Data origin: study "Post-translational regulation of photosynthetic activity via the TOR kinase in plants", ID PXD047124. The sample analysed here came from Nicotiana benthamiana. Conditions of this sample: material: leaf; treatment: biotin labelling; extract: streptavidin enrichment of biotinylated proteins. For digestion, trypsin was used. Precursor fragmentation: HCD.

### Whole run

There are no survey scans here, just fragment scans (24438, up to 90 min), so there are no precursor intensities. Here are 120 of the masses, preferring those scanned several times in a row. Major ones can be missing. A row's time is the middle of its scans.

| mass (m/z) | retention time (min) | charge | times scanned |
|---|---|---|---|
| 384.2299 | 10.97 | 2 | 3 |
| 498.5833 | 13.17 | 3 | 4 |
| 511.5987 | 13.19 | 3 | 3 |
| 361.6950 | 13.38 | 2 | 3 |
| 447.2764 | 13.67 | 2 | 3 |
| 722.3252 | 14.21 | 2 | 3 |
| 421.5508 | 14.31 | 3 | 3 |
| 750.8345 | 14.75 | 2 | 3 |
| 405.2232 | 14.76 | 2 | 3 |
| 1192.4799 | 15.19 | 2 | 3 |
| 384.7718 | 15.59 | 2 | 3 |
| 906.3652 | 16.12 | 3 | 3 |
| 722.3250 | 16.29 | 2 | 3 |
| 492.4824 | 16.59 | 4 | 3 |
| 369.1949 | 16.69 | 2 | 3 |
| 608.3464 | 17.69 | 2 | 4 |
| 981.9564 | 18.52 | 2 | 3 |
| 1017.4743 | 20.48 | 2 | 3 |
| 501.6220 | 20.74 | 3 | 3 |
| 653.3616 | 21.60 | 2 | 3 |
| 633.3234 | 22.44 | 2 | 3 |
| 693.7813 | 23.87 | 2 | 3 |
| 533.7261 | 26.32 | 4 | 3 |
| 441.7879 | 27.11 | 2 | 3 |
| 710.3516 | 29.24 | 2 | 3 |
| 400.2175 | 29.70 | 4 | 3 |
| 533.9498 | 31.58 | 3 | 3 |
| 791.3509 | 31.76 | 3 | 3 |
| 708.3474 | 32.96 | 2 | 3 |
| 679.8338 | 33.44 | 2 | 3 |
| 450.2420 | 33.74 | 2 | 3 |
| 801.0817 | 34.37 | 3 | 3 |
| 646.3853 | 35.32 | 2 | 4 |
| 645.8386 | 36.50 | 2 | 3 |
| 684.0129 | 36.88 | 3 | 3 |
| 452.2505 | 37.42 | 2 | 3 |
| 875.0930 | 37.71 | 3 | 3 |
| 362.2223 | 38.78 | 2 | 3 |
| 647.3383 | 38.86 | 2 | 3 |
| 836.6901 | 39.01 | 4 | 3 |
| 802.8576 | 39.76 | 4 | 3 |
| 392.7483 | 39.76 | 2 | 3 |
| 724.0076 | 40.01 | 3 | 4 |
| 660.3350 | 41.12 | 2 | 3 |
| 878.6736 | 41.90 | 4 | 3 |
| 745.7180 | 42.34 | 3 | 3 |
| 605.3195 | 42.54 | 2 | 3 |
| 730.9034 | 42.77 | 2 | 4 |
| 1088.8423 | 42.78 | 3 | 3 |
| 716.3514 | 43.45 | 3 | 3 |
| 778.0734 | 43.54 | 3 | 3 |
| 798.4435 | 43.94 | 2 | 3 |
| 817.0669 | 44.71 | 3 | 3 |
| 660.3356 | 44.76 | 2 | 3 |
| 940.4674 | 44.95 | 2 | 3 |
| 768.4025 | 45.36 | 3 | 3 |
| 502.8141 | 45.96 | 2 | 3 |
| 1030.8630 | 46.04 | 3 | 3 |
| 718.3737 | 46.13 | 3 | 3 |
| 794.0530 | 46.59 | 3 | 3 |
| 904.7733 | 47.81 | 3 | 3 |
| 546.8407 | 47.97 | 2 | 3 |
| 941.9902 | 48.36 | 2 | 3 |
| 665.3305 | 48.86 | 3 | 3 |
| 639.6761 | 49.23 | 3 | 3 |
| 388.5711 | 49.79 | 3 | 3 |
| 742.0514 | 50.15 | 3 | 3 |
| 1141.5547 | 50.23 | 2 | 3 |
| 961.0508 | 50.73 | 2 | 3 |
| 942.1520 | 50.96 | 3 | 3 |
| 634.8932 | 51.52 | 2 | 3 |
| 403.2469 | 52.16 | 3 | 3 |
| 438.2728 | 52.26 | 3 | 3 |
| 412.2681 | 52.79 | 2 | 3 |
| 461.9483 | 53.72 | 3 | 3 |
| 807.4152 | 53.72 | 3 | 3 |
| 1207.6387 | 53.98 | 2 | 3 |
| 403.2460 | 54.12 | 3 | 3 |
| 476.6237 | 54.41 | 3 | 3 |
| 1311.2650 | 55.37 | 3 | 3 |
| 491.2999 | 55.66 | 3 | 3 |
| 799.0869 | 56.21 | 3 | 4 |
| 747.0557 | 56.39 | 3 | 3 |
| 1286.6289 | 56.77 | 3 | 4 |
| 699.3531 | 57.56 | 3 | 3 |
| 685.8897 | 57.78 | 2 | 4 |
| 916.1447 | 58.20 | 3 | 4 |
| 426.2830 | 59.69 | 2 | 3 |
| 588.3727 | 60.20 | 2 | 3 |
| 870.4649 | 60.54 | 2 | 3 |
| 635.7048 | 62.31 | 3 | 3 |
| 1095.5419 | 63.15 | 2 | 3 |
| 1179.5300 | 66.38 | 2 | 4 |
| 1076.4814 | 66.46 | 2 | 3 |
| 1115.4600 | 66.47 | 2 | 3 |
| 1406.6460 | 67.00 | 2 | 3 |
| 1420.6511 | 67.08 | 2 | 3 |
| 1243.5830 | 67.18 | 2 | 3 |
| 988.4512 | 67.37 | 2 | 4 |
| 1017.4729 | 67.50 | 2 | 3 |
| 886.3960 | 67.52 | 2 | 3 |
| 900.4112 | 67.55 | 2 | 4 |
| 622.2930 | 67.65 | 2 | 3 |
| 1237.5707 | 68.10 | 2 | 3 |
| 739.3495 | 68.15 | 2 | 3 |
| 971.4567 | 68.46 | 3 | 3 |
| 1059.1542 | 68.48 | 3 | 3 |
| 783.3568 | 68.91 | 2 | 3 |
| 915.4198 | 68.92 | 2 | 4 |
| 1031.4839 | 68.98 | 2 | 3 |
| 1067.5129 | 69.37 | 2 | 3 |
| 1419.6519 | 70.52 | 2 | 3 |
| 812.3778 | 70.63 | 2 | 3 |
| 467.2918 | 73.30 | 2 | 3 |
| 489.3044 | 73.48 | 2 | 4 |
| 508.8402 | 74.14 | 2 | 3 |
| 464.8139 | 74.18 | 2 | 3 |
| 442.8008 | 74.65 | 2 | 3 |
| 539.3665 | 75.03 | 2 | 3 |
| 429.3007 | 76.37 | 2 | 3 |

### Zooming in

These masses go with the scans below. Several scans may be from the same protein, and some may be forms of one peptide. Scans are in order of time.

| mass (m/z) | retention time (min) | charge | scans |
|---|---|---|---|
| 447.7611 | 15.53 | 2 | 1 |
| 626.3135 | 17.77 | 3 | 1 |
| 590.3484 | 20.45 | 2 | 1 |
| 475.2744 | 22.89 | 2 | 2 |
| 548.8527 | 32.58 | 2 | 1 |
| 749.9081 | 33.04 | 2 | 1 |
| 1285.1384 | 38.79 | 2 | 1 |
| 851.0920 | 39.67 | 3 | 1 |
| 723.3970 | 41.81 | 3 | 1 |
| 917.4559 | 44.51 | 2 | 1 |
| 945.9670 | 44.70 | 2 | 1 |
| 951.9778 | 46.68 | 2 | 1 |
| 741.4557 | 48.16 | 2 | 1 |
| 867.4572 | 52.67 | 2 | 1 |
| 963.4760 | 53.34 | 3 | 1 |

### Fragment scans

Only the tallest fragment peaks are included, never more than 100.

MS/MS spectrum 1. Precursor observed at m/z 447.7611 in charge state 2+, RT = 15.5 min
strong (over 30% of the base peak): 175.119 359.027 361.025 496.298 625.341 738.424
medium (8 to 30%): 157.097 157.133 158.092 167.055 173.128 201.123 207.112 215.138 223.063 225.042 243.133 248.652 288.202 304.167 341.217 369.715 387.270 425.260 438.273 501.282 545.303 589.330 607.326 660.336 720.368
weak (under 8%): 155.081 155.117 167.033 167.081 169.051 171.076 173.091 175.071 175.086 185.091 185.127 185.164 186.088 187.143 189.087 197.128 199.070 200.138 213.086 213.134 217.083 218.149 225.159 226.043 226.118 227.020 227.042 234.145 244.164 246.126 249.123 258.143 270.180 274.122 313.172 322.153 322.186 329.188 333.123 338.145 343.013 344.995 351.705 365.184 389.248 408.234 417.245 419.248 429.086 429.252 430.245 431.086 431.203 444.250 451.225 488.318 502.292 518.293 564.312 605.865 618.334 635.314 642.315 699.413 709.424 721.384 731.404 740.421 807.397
Putative peptide: GVLEAHLR
Certainty: very high
Next best: none close
From: Acetyl-CoA carboxylase 1 (LOC107784654, A0AC58SC23, Nicotiana tabacum)
Fragment annotation:
| m/z | ion |
|---|---|
| 175.119 | y1 |
| 288.202 | y2 |
| 425.260 | y3 |
| 496.298 | y4 |
| 248.652 | y4(2+) |
| 625.341 | y5 |
| 313.172 | y5(2+) |
| 738.424 | y6 |
| 369.715 | y6(2+) |
| 419.248 | y7(2+) |
| 157.097 | b2 |
| 270.180 | b3 |
| 158.092 | y1-17 |
| 408.234 | y3-17 |
| 215.138 | int(LE-28) |
| 243.133 | int(LE) |
| 322.186 | int(AHL) |
| 338.145 | int(EAH) |

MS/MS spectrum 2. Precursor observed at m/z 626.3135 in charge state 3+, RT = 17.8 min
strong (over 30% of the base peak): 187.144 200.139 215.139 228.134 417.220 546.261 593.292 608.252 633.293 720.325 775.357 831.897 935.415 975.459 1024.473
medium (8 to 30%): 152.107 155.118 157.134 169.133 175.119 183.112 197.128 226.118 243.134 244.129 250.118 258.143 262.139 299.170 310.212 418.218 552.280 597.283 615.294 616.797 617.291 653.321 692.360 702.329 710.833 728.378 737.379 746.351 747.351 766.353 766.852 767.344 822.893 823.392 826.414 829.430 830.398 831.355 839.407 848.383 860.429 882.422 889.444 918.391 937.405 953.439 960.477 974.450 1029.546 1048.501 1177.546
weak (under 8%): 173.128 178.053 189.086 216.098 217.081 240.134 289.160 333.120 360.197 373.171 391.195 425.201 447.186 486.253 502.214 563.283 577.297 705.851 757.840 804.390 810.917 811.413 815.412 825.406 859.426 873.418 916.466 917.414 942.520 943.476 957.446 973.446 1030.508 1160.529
Putative peptide: LTIEDKELSQSSEGANR
Certainty: very high
Next best: none close
From: Uncharacterized protein LOC107799464 isoform X1 (LOC107799464, A0A1S4ANN0, Nicotiana tabacum)
Fragment annotation:
| m/z | ion |
|---|---|
| 175.119 | y1 |
| 289.160 | y2 |
| 360.197 | y3 |
| 417.220 | y4 |
| 546.261 | y5 |
| 633.293 | y6 |
| 720.325 | y7 |
| 848.383 | y8 |
| 935.415 | y9 |
| 1048.501 | y10 |
| 1177.546 | y11 |
| 653.321 | y12(2+) |
| 710.833 | y13(2+) |
| 775.357 | y14(2+) |
| 831.897 | y15(2+) |
| 882.422 | y16(2+) |
| 215.139 | b2 |
| 829.430 | b7 |
| 942.520 | b8 |
| 1029.546 | b9 |
| 831.355 | y8-17 |
| 918.391 | y9-17 |
| 766.353 | y14-18(2+) |
| 822.893 | y15-18(2+) |
| 823.392 | y15-17(2+) |
| 873.418 | y16-18(2+) |
| 197.128 | b2-18 |
| 310.212 | b3-18 |
| 811.413 | b7-18 |
| 187.144 | a2 |
| 189.086 | int(SE-28) |
| 216.098 | int(SQ) |
| 217.081 | int(SE) |
| 240.134 | int(KE-18) |
| 243.134 | int(IE) |
| 244.129 | int(DK) |
| 258.143 | int(KE) |
| 373.171 | int(EDK) |
| 486.253 | int(IEDK) |
| 502.214 | int(EDKE) |
| 766.852 | y14-18(2+)+i |
Probable co-eluting peptide: NIANM[Oxidation]VPAYDK, 2+, precursor 626.31. Ions: b2 228.134, y2 262.139, b3 299.170, y3 425.201, y5 593.292, y6 692.360, y8 953.439, y9 1024.473

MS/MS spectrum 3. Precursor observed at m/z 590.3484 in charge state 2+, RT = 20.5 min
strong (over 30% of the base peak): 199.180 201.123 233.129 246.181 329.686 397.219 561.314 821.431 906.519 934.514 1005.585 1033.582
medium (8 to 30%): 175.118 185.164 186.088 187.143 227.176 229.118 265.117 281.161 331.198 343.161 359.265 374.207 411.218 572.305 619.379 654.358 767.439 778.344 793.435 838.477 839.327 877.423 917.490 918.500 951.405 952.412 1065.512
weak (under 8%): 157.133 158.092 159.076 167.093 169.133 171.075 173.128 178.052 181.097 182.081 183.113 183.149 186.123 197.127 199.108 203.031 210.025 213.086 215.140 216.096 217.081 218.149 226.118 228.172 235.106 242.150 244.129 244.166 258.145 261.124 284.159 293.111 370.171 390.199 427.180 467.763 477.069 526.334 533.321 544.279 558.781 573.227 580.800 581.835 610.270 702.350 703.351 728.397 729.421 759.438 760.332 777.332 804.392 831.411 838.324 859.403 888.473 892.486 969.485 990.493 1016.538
Putative peptide: RLYQPYLVK
Certainty: low
Next best: none close
From: Acetyl-CoA carboxylase 1 (LOC107784654, A0AC58SC23, Nicotiana tabacum), if the peptide is right
Fragment annotation:
| m/z | ion |
|---|---|
| 246.181 | y2 |
| 359.265 | y3 |
| 619.379 | y5 |
| 561.314 | b4 |
| 281.161 | b4(2+) |
| 329.686 | b5(2+) |
| 821.431 | b6 |
| 411.218 | b6(2+) |
| 934.514 | b7 |
| 467.763 | b7(2+) |
| 1033.582 | b8 |
| 228.172 | y2-18 |
| 917.490 | b7-17 |
| 533.321 | a4 |
| 793.435 | a6 |
| 906.519 | a7 |
| 1005.585 | a8 |
| 581.835 | p-17(2+) |
| 374.207 | int(PYL) |

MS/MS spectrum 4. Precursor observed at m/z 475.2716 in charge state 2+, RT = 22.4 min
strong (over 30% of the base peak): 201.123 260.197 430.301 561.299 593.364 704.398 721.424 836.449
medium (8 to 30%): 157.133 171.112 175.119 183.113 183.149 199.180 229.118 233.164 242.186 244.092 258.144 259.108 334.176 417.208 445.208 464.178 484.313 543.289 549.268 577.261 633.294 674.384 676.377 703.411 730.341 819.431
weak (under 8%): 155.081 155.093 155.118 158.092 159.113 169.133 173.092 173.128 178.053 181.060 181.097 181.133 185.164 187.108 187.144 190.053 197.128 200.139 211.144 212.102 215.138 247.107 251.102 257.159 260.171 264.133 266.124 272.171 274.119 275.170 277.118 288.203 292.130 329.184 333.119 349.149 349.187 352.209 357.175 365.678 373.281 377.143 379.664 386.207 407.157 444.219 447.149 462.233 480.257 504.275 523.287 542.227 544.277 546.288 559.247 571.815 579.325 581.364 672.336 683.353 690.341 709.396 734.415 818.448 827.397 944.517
Putative peptide: LDQYGILK
Certainty: very high
Next best: none close
From: Large ribosomal subunit protein uL23 (RPL23A, Q07761, Nicotiana tabacum)
Fragment annotation:
| m/z | ion |
|---|---|
| 260.197 | y2 |
| 373.281 | y3 |
| 430.301 | y4 |
| 593.364 | y5 |
| 721.424 | y6 |
| 836.449 | y7 |
| 229.118 | b2 |
| 357.175 | b3 |
| 577.261 | b5 |
| 690.341 | b6 |
| 242.186 | y2-18 |
| 704.398 | y6-17 |
| 559.247 | b5-18 |
| 672.336 | b6-18 |
| 201.123 | a2 |
| 329.184 | a3 |
| 549.268 | a5 |
| 171.112 | int(GI) |
| 244.092 | int(DQ) |
| 264.133 | int(QY-28) |
| 292.130 | int(QY) |
| 334.176 | int(YGI) |
| 349.149 | int(QYG) |
| 407.157 | int(DQY) |
| 462.233 | int(QYGI) |
| 464.178 | int(DQYG) |

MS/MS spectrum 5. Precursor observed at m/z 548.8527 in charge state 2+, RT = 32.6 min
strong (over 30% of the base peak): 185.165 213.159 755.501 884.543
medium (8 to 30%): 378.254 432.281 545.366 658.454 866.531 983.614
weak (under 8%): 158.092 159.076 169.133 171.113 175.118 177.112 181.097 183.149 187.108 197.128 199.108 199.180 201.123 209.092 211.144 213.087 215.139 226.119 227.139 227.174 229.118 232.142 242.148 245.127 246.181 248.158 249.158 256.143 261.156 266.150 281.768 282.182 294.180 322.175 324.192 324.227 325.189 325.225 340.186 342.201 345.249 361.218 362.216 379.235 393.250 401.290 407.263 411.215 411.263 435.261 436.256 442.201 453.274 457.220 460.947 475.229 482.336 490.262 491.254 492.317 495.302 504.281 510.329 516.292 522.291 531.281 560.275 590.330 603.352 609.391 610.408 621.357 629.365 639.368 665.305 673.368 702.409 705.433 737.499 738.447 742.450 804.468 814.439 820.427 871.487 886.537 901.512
Putative peptide: LVEPLLSVVK
Certainty: very high
Next best: none close
From: Acetyl-CoA carboxylase 1 (LOC107784654, A0AC58SC23, Nicotiana tabacum)
Fragment annotation:
| m/z | ion |
|---|---|
| 246.181 | y2 |
| 345.249 | y3 |
| 432.281 | y4 |
| 545.366 | y5 |
| 658.454 | y6 |
| 755.501 | y7 |
| 378.254 | y7(2+) |
| 884.543 | y8 |
| 983.614 | y9 |
| 213.159 | b2 |
| 342.201 | b3 |
| 866.531 | y8-18 |
| 324.192 | b3-18 |
| 185.165 | a2 |
| 183.149 | int(PL-28) |
| 187.108 | int(SV) |
| 199.180 | int(LL-28) |
| 201.123 | int(LS) |
| 211.144 | int(PL) |
| 227.174 | int(LL) |
| 229.118 | int(VE) |
| 322.175 | int(EPL-18) |
| 324.227 | int(PLL) |
| 340.186 | int(EPL) |
| 411.263 | int(PLLS) |
| 453.274 | int(EPLL) |
| 510.329 | int(PLLSV) |
| 609.391 | int(PLLSVV) |
Probable co-eluting peptide: KVPQVSTPTLVEVSR, 3+, precursor 547.32. Ions: y1 175.118, b3 325.225, y3 361.218, y4 490.262, y6 702.409

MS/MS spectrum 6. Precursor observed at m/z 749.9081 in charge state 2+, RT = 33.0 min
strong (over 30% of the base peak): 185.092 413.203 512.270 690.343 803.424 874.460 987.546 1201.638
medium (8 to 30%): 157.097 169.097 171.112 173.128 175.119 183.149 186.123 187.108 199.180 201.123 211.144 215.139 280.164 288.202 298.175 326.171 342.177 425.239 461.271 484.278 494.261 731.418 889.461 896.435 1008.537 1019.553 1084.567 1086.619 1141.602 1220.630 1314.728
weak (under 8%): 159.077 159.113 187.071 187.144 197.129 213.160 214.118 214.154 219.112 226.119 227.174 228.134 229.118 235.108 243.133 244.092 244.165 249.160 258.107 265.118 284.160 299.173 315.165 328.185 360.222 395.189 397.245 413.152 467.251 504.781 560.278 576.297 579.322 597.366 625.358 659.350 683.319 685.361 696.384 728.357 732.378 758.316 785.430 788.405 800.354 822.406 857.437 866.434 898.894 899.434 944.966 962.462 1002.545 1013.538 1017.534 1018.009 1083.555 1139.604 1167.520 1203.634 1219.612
Putative peptide: SPLDVIAINDTGGVK
Certainty: very high
Next best: none close
From: Glyceraldehyde-3-phosphate dehydrogenase A, chloroplastic (GAPA, P09043, Nicotiana tabacum)
Fragment annotation:
| m/z | ion |
|---|---|
| 360.222 | y4 |
| 461.271 | y5 |
| 576.297 | y6 |
| 690.343 | y7 |
| 803.424 | y8 |
| 874.460 | y9 |
| 987.546 | y10 |
| 1086.619 | y11 |
| 1201.638 | y12 |
| 1314.728 | y13 |
| 185.092 | b2 |
| 298.175 | b3 |
| 413.203 | b4 |
| 512.270 | b5 |
| 625.358 | b6 |
| 696.384 | b7 |
| 1139.604 | b11 |
| 857.437 | y9-17 |
| 280.164 | b3-18 |
| 395.189 | b4-18 |
| 494.261 | b5-18 |
| 157.097 | a2 |
| 484.278 | a5 |
| 159.077 | int(TG) |
| 183.149 | int(PL-28) |
| 201.123 | int(LD-28) |
| 211.144 | int(PL) |
| 213.160 | int(VI) |
| 214.118 | int(GGV) |
| 228.134 | int(IN) |
| 229.118 | int(LD) |
| 299.173 | int(AIN) |
| 315.165 | int(TGGV) |
| 326.171 | int(PLD) |
| 328.185 | int(LDV) |
| 425.239 | int(PLDV) |

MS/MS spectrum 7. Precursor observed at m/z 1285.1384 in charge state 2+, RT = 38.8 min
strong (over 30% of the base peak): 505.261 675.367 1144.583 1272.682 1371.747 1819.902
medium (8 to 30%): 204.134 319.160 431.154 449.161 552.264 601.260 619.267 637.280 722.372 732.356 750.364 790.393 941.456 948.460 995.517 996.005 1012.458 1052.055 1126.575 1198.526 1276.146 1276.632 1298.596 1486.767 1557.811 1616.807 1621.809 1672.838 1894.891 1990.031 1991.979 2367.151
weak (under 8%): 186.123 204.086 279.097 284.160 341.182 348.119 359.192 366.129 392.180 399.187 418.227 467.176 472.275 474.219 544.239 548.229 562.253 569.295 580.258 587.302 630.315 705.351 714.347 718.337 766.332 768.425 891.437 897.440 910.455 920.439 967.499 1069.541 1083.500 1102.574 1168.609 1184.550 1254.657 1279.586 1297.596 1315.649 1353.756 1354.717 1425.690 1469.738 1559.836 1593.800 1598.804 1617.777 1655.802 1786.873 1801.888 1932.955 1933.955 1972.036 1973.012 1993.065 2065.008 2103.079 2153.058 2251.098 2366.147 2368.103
Putative peptide: YDSTLGIFDADVKPVGTDGISVDGK
Certainty: very high
Next best: none close
From: Glyceraldehyde-3-phosphate dehydrogenase A, chloroplastic (GAPA, P09043, Nicotiana tabacum)
Fragment annotation:
| m/z | ion |
|---|---|
| 204.134 | y2 |
| 319.160 | y3 |
| 418.227 | y4 |
| 505.261 | y5 |
| 675.367 | y7 |
| 790.393 | y8 |
| 891.437 | y9 |
| 948.460 | y10 |
| 1144.583 | y12 |
| 1272.682 | y13 |
| 1371.747 | y14 |
| 1486.767 | y15 |
| 1557.811 | y16 |
| 1672.838 | y17 |
| 1819.902 | y18 |
| 910.455 | y18(2+) |
| 1990.031 | y20 |
| 995.517 | y20(2+) |
| 2103.079 | y21 |
| 1052.055 | y21(2+) |
| 1102.574 | y22(2+) |
| 279.097 | b2 |
| 366.129 | b3 |
| 467.176 | b4 |
| 580.258 | b5 |
| 637.280 | b6 |
| 750.364 | b7 |
| 897.440 | b8 |
| 1012.458 | b9 |
| 1083.500 | b10 |
| 1198.526 | b11 |
| 1297.596 | b12 |
| 1425.690 | b13 |
| 1621.809 | b15 |
| 1894.891 | b18 |
| 2065.008 | b20 |
| 2251.098 | b22 |
| 2366.147 | b23 |
| 186.123 | y2-18 |
| 1126.575 | y12-18 |
| 1254.657 | y13-18 |
| 1354.717 | y14-17 |
| 1469.738 | y15-17 |
| 1655.802 | y17-17 |
| 1801.888 | y18-18 |
| 348.119 | b3-18 |
| 449.161 | b4-18 |
| 562.253 | b5-18 |
| 619.267 | b6-18 |
| 732.356 | b7-18 |
| 1279.586 | b12-18 |
| 552.264 | a5 |
| 722.372 | a7 |
| 1276.632 | p-17(2+) |
| 359.192 | int(STLG) |
| 1298.596 | b12+i |
| 2367.151 | b23+i |

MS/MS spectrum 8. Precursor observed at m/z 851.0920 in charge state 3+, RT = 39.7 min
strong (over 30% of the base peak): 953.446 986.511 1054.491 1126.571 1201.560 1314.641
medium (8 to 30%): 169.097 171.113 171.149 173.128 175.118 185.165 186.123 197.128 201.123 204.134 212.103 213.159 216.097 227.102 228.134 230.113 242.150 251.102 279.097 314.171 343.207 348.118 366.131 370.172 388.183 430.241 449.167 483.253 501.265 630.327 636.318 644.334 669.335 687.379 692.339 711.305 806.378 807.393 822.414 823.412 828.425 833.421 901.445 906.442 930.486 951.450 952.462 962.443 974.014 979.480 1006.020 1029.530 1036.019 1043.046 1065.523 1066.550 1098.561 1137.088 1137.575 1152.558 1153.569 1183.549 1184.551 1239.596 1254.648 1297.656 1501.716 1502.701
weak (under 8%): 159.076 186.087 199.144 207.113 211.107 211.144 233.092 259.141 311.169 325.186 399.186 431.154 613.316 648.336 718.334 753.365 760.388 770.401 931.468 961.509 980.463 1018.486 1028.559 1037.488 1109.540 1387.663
Putative peptide: YDSTLGIFDADVKPVGTDGISVD[Dehydrated]GK
Certainty: very low
Next best: YDSTLGIFDADVKPVGTD[Dehydrated]GISVDGK (very low); YDSTLGIFDADVKPVGT[Dehydrated]DGISVDGK (very low)
Too few site-determining ions to place the modification firmly.
From: Glyceraldehyde-3-phosphate dehydrogenase A, chloroplastic (GAPA, P09043, Nicotiana tabacum), if the peptide is right
Fragment annotation for the first candidate:
| m/z | ion |
|---|---|
| 204.134 | y2 |
| 1029.530 | y11 |
| 1126.571 | y12 |
| 1254.648 | y13 |
| 770.401 | y16(2+) |
| 901.445 | y18(2+) |
| 986.511 | y20(2+) |
| 1043.046 | y21(2+) |
| 1137.088 | y23(2+) |
| 279.097 | b2 |
| 366.131 | b3 |
| 186.123 | y2-18 |
| 1109.540 | y12-17 |
| 348.118 | b3-18 |
| 449.167 | b4-18 |
| 753.365 | b14-17(2+) |
| 251.102 | a2 |

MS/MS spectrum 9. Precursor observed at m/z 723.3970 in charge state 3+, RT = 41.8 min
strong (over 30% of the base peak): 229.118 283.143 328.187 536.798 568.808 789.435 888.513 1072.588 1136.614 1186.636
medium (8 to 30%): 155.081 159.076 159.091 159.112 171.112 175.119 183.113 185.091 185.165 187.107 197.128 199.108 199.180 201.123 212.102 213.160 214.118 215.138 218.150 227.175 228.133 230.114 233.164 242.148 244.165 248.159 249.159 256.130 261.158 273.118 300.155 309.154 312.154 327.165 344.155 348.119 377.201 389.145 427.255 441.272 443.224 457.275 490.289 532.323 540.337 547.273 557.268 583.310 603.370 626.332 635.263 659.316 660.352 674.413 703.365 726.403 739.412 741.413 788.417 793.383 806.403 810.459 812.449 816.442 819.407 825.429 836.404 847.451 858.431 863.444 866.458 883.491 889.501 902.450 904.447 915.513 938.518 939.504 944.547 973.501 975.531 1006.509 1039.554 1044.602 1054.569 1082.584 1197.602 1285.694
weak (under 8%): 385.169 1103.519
Putative peptide: LDVIVSNAAVNPSVDAILETK
Certainty: very high
Next best: none close
From: Tropinone reductase-like 3 (LOC107788737, A0A1S3ZNT6, Nicotiana tabacum)
Fragment annotation:
| m/z | ion |
|---|---|
| 248.159 | y2 |
| 377.201 | y3 |
| 490.289 | y4 |
| 603.370 | y5 |
| 674.413 | y6 |
| 789.435 | y7 |
| 888.513 | y8 |
| 975.531 | y9 |
| 1072.588 | y10 |
| 536.798 | y10(2+) |
| 1186.636 | y11 |
| 1285.694 | y12 |
| 229.118 | b2 |
| 328.187 | b3 |
| 441.272 | b4 |
| 540.337 | b5 |
| 741.413 | b7 |
| 812.449 | b8 |
| 883.491 | b9 |
| 1054.569 | y10-18 |
| 806.403 | y16-17(2+) |
| 866.458 | b9-17 |
| 201.123 | a2 |
| 242.148 | int(AAV) |
| 273.118 | int(SNA) |
| 300.155 | int(DAI) |
| 344.155 | int(SNAA) |
| 427.255 | int(DVIV) |
| 583.310 | int(PSVDAI) |

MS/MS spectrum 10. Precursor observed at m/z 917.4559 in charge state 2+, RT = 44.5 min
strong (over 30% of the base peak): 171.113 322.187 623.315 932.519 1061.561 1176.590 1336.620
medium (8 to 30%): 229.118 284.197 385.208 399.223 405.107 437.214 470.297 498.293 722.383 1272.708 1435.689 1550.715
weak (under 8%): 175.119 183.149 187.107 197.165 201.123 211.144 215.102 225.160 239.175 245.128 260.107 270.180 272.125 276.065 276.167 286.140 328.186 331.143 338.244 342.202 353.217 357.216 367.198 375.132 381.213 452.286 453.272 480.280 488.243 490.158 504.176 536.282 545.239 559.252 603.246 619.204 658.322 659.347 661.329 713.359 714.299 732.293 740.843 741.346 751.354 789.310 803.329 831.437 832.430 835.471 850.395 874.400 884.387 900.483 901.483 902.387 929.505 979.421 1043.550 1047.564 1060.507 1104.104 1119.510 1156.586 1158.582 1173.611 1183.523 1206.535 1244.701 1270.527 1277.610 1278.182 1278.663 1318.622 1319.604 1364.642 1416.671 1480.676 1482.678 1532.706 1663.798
Putative peptide: GILDVC[Carbamidomethyl]DEPLVSVDFR
Certainty: very high
Next best: none close
From: Glyceraldehyde-3-phosphate dehydrogenase A, chloroplastic (GAPA, P09043, Nicotiana tabacum)
Fragment annotation:
| m/z | ion |
|---|---|
| 175.119 | y1 |
| 322.187 | y2 |
| 437.214 | y3 |
| 536.282 | y4 |
| 623.315 | y5 |
| 722.383 | y6 |
| 835.471 | y7 |
| 932.519 | y8 |
| 1061.561 | y9 |
| 1176.590 | y10 |
| 1336.620 | y11 |
| 1435.689 | y12 |
| 1550.715 | y13 |
| 1663.798 | y14 |
| 171.113 | b2 |
| 284.197 | b3 |
| 399.223 | b4 |
| 498.293 | b5 |
| 658.322 | b6 |
| 902.387 | b8 |
| 1043.550 | y9-18 |
| 1158.582 | y10-18 |
| 1319.604 | y11-17 |
| 1532.706 | y13-18 |
| 381.213 | b4-18 |
| 480.280 | b5-18 |
| 884.387 | b8-18 |
| 470.297 | a5 |
| 874.400 | a8 |
| 183.149 | int(PL-28) |
| 187.107 | int(VS) |
| 201.123 | int(LD-28) |
| 211.144 | int(PL) |
| 215.102 | int(DV) |
| 229.118 | int(LD) |
| 260.107 | int(VC[Carbamidomethyl]) |
| 276.065 | int(C[Carbamidomethyl]D) |
| 328.186 | int(LDV) |
| 342.202 | int(ILD) |
| 375.132 | int(DVC[Carbamidomethyl]) |
| 405.107 | int(C[Carbamidomethyl]DE) |
| 490.158 | int(DVC[Carbamidomethyl]D) |
| 504.176 | int(VC[Carbamidomethyl]DE) |

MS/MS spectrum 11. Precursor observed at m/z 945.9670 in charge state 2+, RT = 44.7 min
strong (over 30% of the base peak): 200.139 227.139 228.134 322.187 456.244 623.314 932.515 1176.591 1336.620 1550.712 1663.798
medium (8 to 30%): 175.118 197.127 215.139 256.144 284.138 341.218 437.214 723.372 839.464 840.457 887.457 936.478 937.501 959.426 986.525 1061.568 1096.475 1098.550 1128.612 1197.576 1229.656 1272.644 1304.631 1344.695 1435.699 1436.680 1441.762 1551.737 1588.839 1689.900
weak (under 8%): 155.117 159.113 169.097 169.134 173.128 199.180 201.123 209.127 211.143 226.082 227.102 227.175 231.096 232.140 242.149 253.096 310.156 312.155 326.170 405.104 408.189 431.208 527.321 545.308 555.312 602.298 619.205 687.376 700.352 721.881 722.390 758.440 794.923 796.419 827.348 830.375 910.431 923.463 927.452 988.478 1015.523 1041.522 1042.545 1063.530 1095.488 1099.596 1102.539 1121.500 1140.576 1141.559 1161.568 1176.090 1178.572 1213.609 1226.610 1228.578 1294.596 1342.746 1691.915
Against scan 10, the neutral mass is about 57.02 Da heavier. The peaks in common include scan 10's y6, y8, y9, y10, y11, y12, y13 and y14. Moved by the same mass: that scan's b2 to 228.134, b3 to 341.218, b4 to 456.244, b5 to 555.312.
Putative peptide: [Carbamidomethyl]-GILDVC[Carbamidomethyl]DEPLVSVDFR
Certainty: moderate
Next best: none close
From: Glyceraldehyde-3-phosphate dehydrogenase A, chloroplastic (GAPA, P09043, Nicotiana tabacum), if the peptide is right
Fragment annotation:
| m/z | ion |
|---|---|
| 175.118 | y1 |
| 322.187 | y2 |
| 437.214 | y3 |
| 623.314 | y5 |
| 722.390 | y6 |
| 932.515 | y8 |
| 1061.568 | y9 |
| 1176.591 | y10 |
| 1336.620 | y11 |
| 1435.699 | y12 |
| 1550.712 | y13 |
| 1663.798 | y14 |
| 228.134 | b2 |
| 341.218 | b3 |
| 456.244 | b4 |
| 555.312 | b5 |
| 830.375 | b7 |
| 1551.737 | b14-18 |
| 200.139 | a2 |
| 527.321 | a5 |
| 199.180 | int(IL-28) |
| 211.143 | int(PL) |
| 227.102 | int(EP) |
| 227.175 | int(IL) |
| 405.104 | int(C[Carbamidomethyl]DE) |

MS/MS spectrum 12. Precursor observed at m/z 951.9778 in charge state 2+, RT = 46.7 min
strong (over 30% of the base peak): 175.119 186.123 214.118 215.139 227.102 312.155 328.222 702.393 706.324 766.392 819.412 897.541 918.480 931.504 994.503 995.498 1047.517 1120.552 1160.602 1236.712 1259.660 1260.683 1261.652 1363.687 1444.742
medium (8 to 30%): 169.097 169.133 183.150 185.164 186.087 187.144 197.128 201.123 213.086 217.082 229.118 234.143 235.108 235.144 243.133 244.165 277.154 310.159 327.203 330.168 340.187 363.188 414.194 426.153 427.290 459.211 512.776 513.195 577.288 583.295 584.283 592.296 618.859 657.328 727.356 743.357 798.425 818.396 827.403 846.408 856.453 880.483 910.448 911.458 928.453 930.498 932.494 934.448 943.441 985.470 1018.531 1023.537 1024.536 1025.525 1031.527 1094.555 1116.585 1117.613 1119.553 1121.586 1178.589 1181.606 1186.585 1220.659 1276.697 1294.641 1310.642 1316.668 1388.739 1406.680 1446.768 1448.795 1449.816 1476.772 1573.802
Putative peptide: LSEEGQVLEVLEDVESK
Certainty: very high
Next best: none close
From: Strictosidine synthase 1-like (LOC104243841, A0A1U7Y2N8, Nicotiana sylvestris)
Fragment annotation:
| m/z | ion |
|---|---|
| 234.143 | y2 |
| 363.188 | y3 |
| 577.288 | y5 |
| 706.324 | y6 |
| 819.412 | y7 |
| 918.480 | y8 |
| 1047.517 | y9 |
| 1160.602 | y10 |
| 1259.660 | y11 |
| 1444.742 | y13 |
| 1573.802 | y14 |
| 201.123 | b2 |
| 330.168 | b3 |
| 459.211 | b4 |
| 743.357 | b7 |
| 856.453 | b8 |
| 985.470 | b9 |
| 312.155 | b3-18 |

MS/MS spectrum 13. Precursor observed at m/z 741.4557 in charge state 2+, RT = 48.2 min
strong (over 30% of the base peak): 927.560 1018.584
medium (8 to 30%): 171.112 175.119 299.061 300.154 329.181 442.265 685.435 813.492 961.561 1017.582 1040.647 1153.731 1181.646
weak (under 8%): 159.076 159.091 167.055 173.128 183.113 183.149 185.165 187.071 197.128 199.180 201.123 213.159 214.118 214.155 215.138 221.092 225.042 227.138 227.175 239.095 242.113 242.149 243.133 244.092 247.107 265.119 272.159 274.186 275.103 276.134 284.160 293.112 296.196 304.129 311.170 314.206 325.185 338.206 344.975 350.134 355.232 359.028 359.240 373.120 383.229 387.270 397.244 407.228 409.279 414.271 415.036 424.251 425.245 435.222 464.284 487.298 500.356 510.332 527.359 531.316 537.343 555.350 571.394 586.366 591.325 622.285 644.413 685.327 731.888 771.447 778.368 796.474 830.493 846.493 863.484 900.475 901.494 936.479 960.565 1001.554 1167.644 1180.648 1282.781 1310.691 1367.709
Putative peptide: SLQLLPSVLTAALR
Certainty: very high
Next best: none close
From: Acetyl-CoA carboxylase 1 (LOC107784654, A0AC58SC23, Nicotiana tabacum)
Fragment annotation:
| m/z | ion |
|---|---|
| 175.119 | y1 |
| 359.240 | y3 |
| 644.413 | y6 |
| 927.560 | y9 |
| 464.284 | y9(2+) |
| 1040.647 | y10 |
| 1153.731 | y11 |
| 201.123 | b2 |
| 329.181 | b3 |
| 442.265 | b4 |
| 555.350 | b5 |
| 183.113 | b2-18 |
| 311.170 | b3-18 |
| 424.251 | b4-18 |
| 537.343 | b5-18 |
| 173.128 | a2 |
| 414.271 | a4 |
| 185.165 | int(VL-28) |
| 197.128 | int(LT-18) |
| 199.180 | int(LL-28) |
| 213.159 | int(VL) |
| 214.155 | int(LQ-28) |
| 215.138 | int(LT) |
| 227.175 | int(LL) |
| 242.149 | int(LQ) |
| 284.160 | int(PSV) |
| 296.196 | int(VLT-18) |
| 314.206 | int(VLT) |
| 355.232 | int(LQL) |
| 397.244 | int(LPSV) |
Probable co-eluting peptide: LGEYGFQNALIVR, 2+, precursor 740.40. Ions: b2 171.112, y2 274.186, b3 300.154, y3 387.270, y4 500.356, y5 571.394, y6 685.435, y7 813.492, y8 960.565, y9 1017.582, y10 1180.648

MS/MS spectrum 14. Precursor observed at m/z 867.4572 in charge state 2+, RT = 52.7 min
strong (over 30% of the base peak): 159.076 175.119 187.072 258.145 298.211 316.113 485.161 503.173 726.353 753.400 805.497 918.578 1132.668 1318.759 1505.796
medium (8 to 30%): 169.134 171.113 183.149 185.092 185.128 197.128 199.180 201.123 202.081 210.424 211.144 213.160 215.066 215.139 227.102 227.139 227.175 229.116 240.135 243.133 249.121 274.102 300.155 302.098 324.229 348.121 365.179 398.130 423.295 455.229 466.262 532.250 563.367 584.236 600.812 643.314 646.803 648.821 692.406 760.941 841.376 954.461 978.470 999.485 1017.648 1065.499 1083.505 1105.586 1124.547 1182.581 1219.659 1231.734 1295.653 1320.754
Putative peptide: [Acetyl]-GDSNSVDVILEFLRK
Certainty: very high
Next best: none close
From: Uncharacterized protein LOC107799464 isoform X1 (LOC107799464, A0A1S4ANN0, Nicotiana tabacum)
Fragment annotation:
| m/z | ion |
|---|---|
| 563.367 | y4 |
| 692.406 | y5 |
| 805.497 | y6 |
| 918.578 | y7 |
| 1017.648 | y8 |
| 1132.668 | y9 |
| 1231.734 | y10 |
| 1318.759 | y11 |
| 215.066 | b2 |
| 302.098 | b3 |
| 503.173 | b5 |
| 398.130 | b4-18 |
| 485.161 | b5-18 |
| 584.236 | b6-18 |
| 187.072 | a2 |
| 274.102 | a3 |

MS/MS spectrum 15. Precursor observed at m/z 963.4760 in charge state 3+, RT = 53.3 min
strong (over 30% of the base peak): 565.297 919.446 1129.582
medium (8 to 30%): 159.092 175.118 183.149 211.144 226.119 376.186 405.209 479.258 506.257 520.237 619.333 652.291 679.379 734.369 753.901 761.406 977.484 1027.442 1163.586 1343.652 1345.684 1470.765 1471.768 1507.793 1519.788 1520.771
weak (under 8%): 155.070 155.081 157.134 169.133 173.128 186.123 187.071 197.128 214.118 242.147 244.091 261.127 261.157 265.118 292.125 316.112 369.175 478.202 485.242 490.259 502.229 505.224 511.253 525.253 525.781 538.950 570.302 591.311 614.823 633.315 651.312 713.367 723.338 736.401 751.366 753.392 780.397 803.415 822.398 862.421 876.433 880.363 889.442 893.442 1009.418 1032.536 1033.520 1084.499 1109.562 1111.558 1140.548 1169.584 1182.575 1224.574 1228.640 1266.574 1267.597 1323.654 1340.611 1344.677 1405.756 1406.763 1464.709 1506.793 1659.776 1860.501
Putative peptide: ISNADDTYFIGSFLDVPIGQDLTGSGGK selected as M+1
Certainty: high
Next best: none close
From: Uncharacterized protein LOC107799464 isoform X1 (LOC107799464, A0A1S4ANN0, Nicotiana tabacum)
Fragment annotation:
| m/z | ion |
|---|---|
| 261.157 | y3 |
| 405.209 | y5 |
| 506.257 | y6 |
| 619.333 | y7 |
| 734.369 | y8 |
| 862.421 | y9 |
| 919.446 | y10 |
| 1032.536 | y11 |
| 1129.582 | y12 |
| 565.297 | y12(2+) |
| 1228.640 | y13 |
| 614.823 | y13(2+) |
| 880.363 | b8 |
| 1027.442 | b9 |
| 1659.776 | b15 |
| 186.123 | y2-18 |
| 1111.558 | y12-18 |
| 369.175 | b4-17 |
| 1009.418 | b9-18 |
| 1266.574 | b12-18 |
| 173.128 | a2 |
| 376.186 | int(FLD) |
| 511.253 | int(PIGQD) |

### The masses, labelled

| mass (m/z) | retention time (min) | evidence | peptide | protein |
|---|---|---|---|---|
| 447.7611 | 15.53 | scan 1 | GVLEAHLR | Acetyl-CoA carboxylase 1 (A0AC58SC23) |
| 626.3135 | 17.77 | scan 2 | LTIEDKELSQSSEGANR | Uncharacterized protein LOC107799464 isoform X1 (A0A1S4ANN0) |
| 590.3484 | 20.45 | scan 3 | RLYQPYLVK (only a guess) | Acetyl-CoA carboxylase 1 (A0AC58SC23), if the peptide is right |
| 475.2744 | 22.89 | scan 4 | LDQYGILK | RPL23A |
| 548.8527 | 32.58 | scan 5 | LVEPLLSVVK | Acetyl-CoA carboxylase 1 (A0AC58SC23) |
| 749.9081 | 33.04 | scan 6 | SPLDVIAINDTGGVK | GAPA |
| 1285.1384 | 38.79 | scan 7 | YDSTLGIFDADVKPVGTDGISVDGK | GAPA |
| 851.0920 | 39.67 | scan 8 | YDSTLGIFDADVKPVGTDGISVD[Dehydrated]GK (only a guess) | GAPA, if the peptide is right |
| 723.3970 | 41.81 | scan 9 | LDVIVSNAAVNPSVDAILETK | Tropinone reductase-like 3 (A0A1S3ZNT6) |
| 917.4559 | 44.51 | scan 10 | GILDVC[Carbamidomethyl]DEPLVSVDFR | GAPA |
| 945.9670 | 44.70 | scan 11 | [Carbamidomethyl]-GILDVC[Carbamidomethyl]DEPLVSVDFR (uncertain) | GAPA, if the peptide is right |
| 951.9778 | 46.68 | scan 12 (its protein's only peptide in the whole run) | LSEEGQVLEVLEDVESK | Strictosidine synthase 1-like (A0A1U7Y2N8) (rests on one peptide) |
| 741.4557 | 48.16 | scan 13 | SLQLLPSVLTAALR | Acetyl-CoA carboxylase 1 (A0AC58SC23) |
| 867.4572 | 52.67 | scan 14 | [Acetyl]-GDSNSVDVILEFLRK | Uncharacterized protein LOC107799464 isoform X1 (A0A1S4ANN0) |
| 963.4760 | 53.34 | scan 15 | ISNADDTYFIGSFLDVPIGQDLTGSGGK selected as M+1 | Uncharacterized protein LOC107799464 isoform X1 (A0A1S4ANN0) |

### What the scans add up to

- Scans 1, 5 and 13: 3 peptides of Acetyl-CoA carboxylase 1 (LOC107784654, A0AC58SC23, Nicotiana tabacum). These scans cover residues 869-876, 889-898 and 1148-1161 of its 2263 residues. Scan 3 may belong here too.
- Scans 2, 14 and 15: 3 peptides of Uncharacterized protein LOC107799464 isoform X1 (LOC107799464, A0A1S4ANN0, Nicotiana tabacum). These scans cover residues 2-16, 43-59 and 384-411 of its 1191 residues.
- Scans 6, 7 and 10: 3 peptides of Glyceraldehyde-3-phosphate dehydrogenase A, chloroplastic (GAPA, P09043, Nicotiana tabacum). These scans cover residues 82-96, 104-128 and 328-343 of its 392 residues. Scans 8 and 11 may belong here too.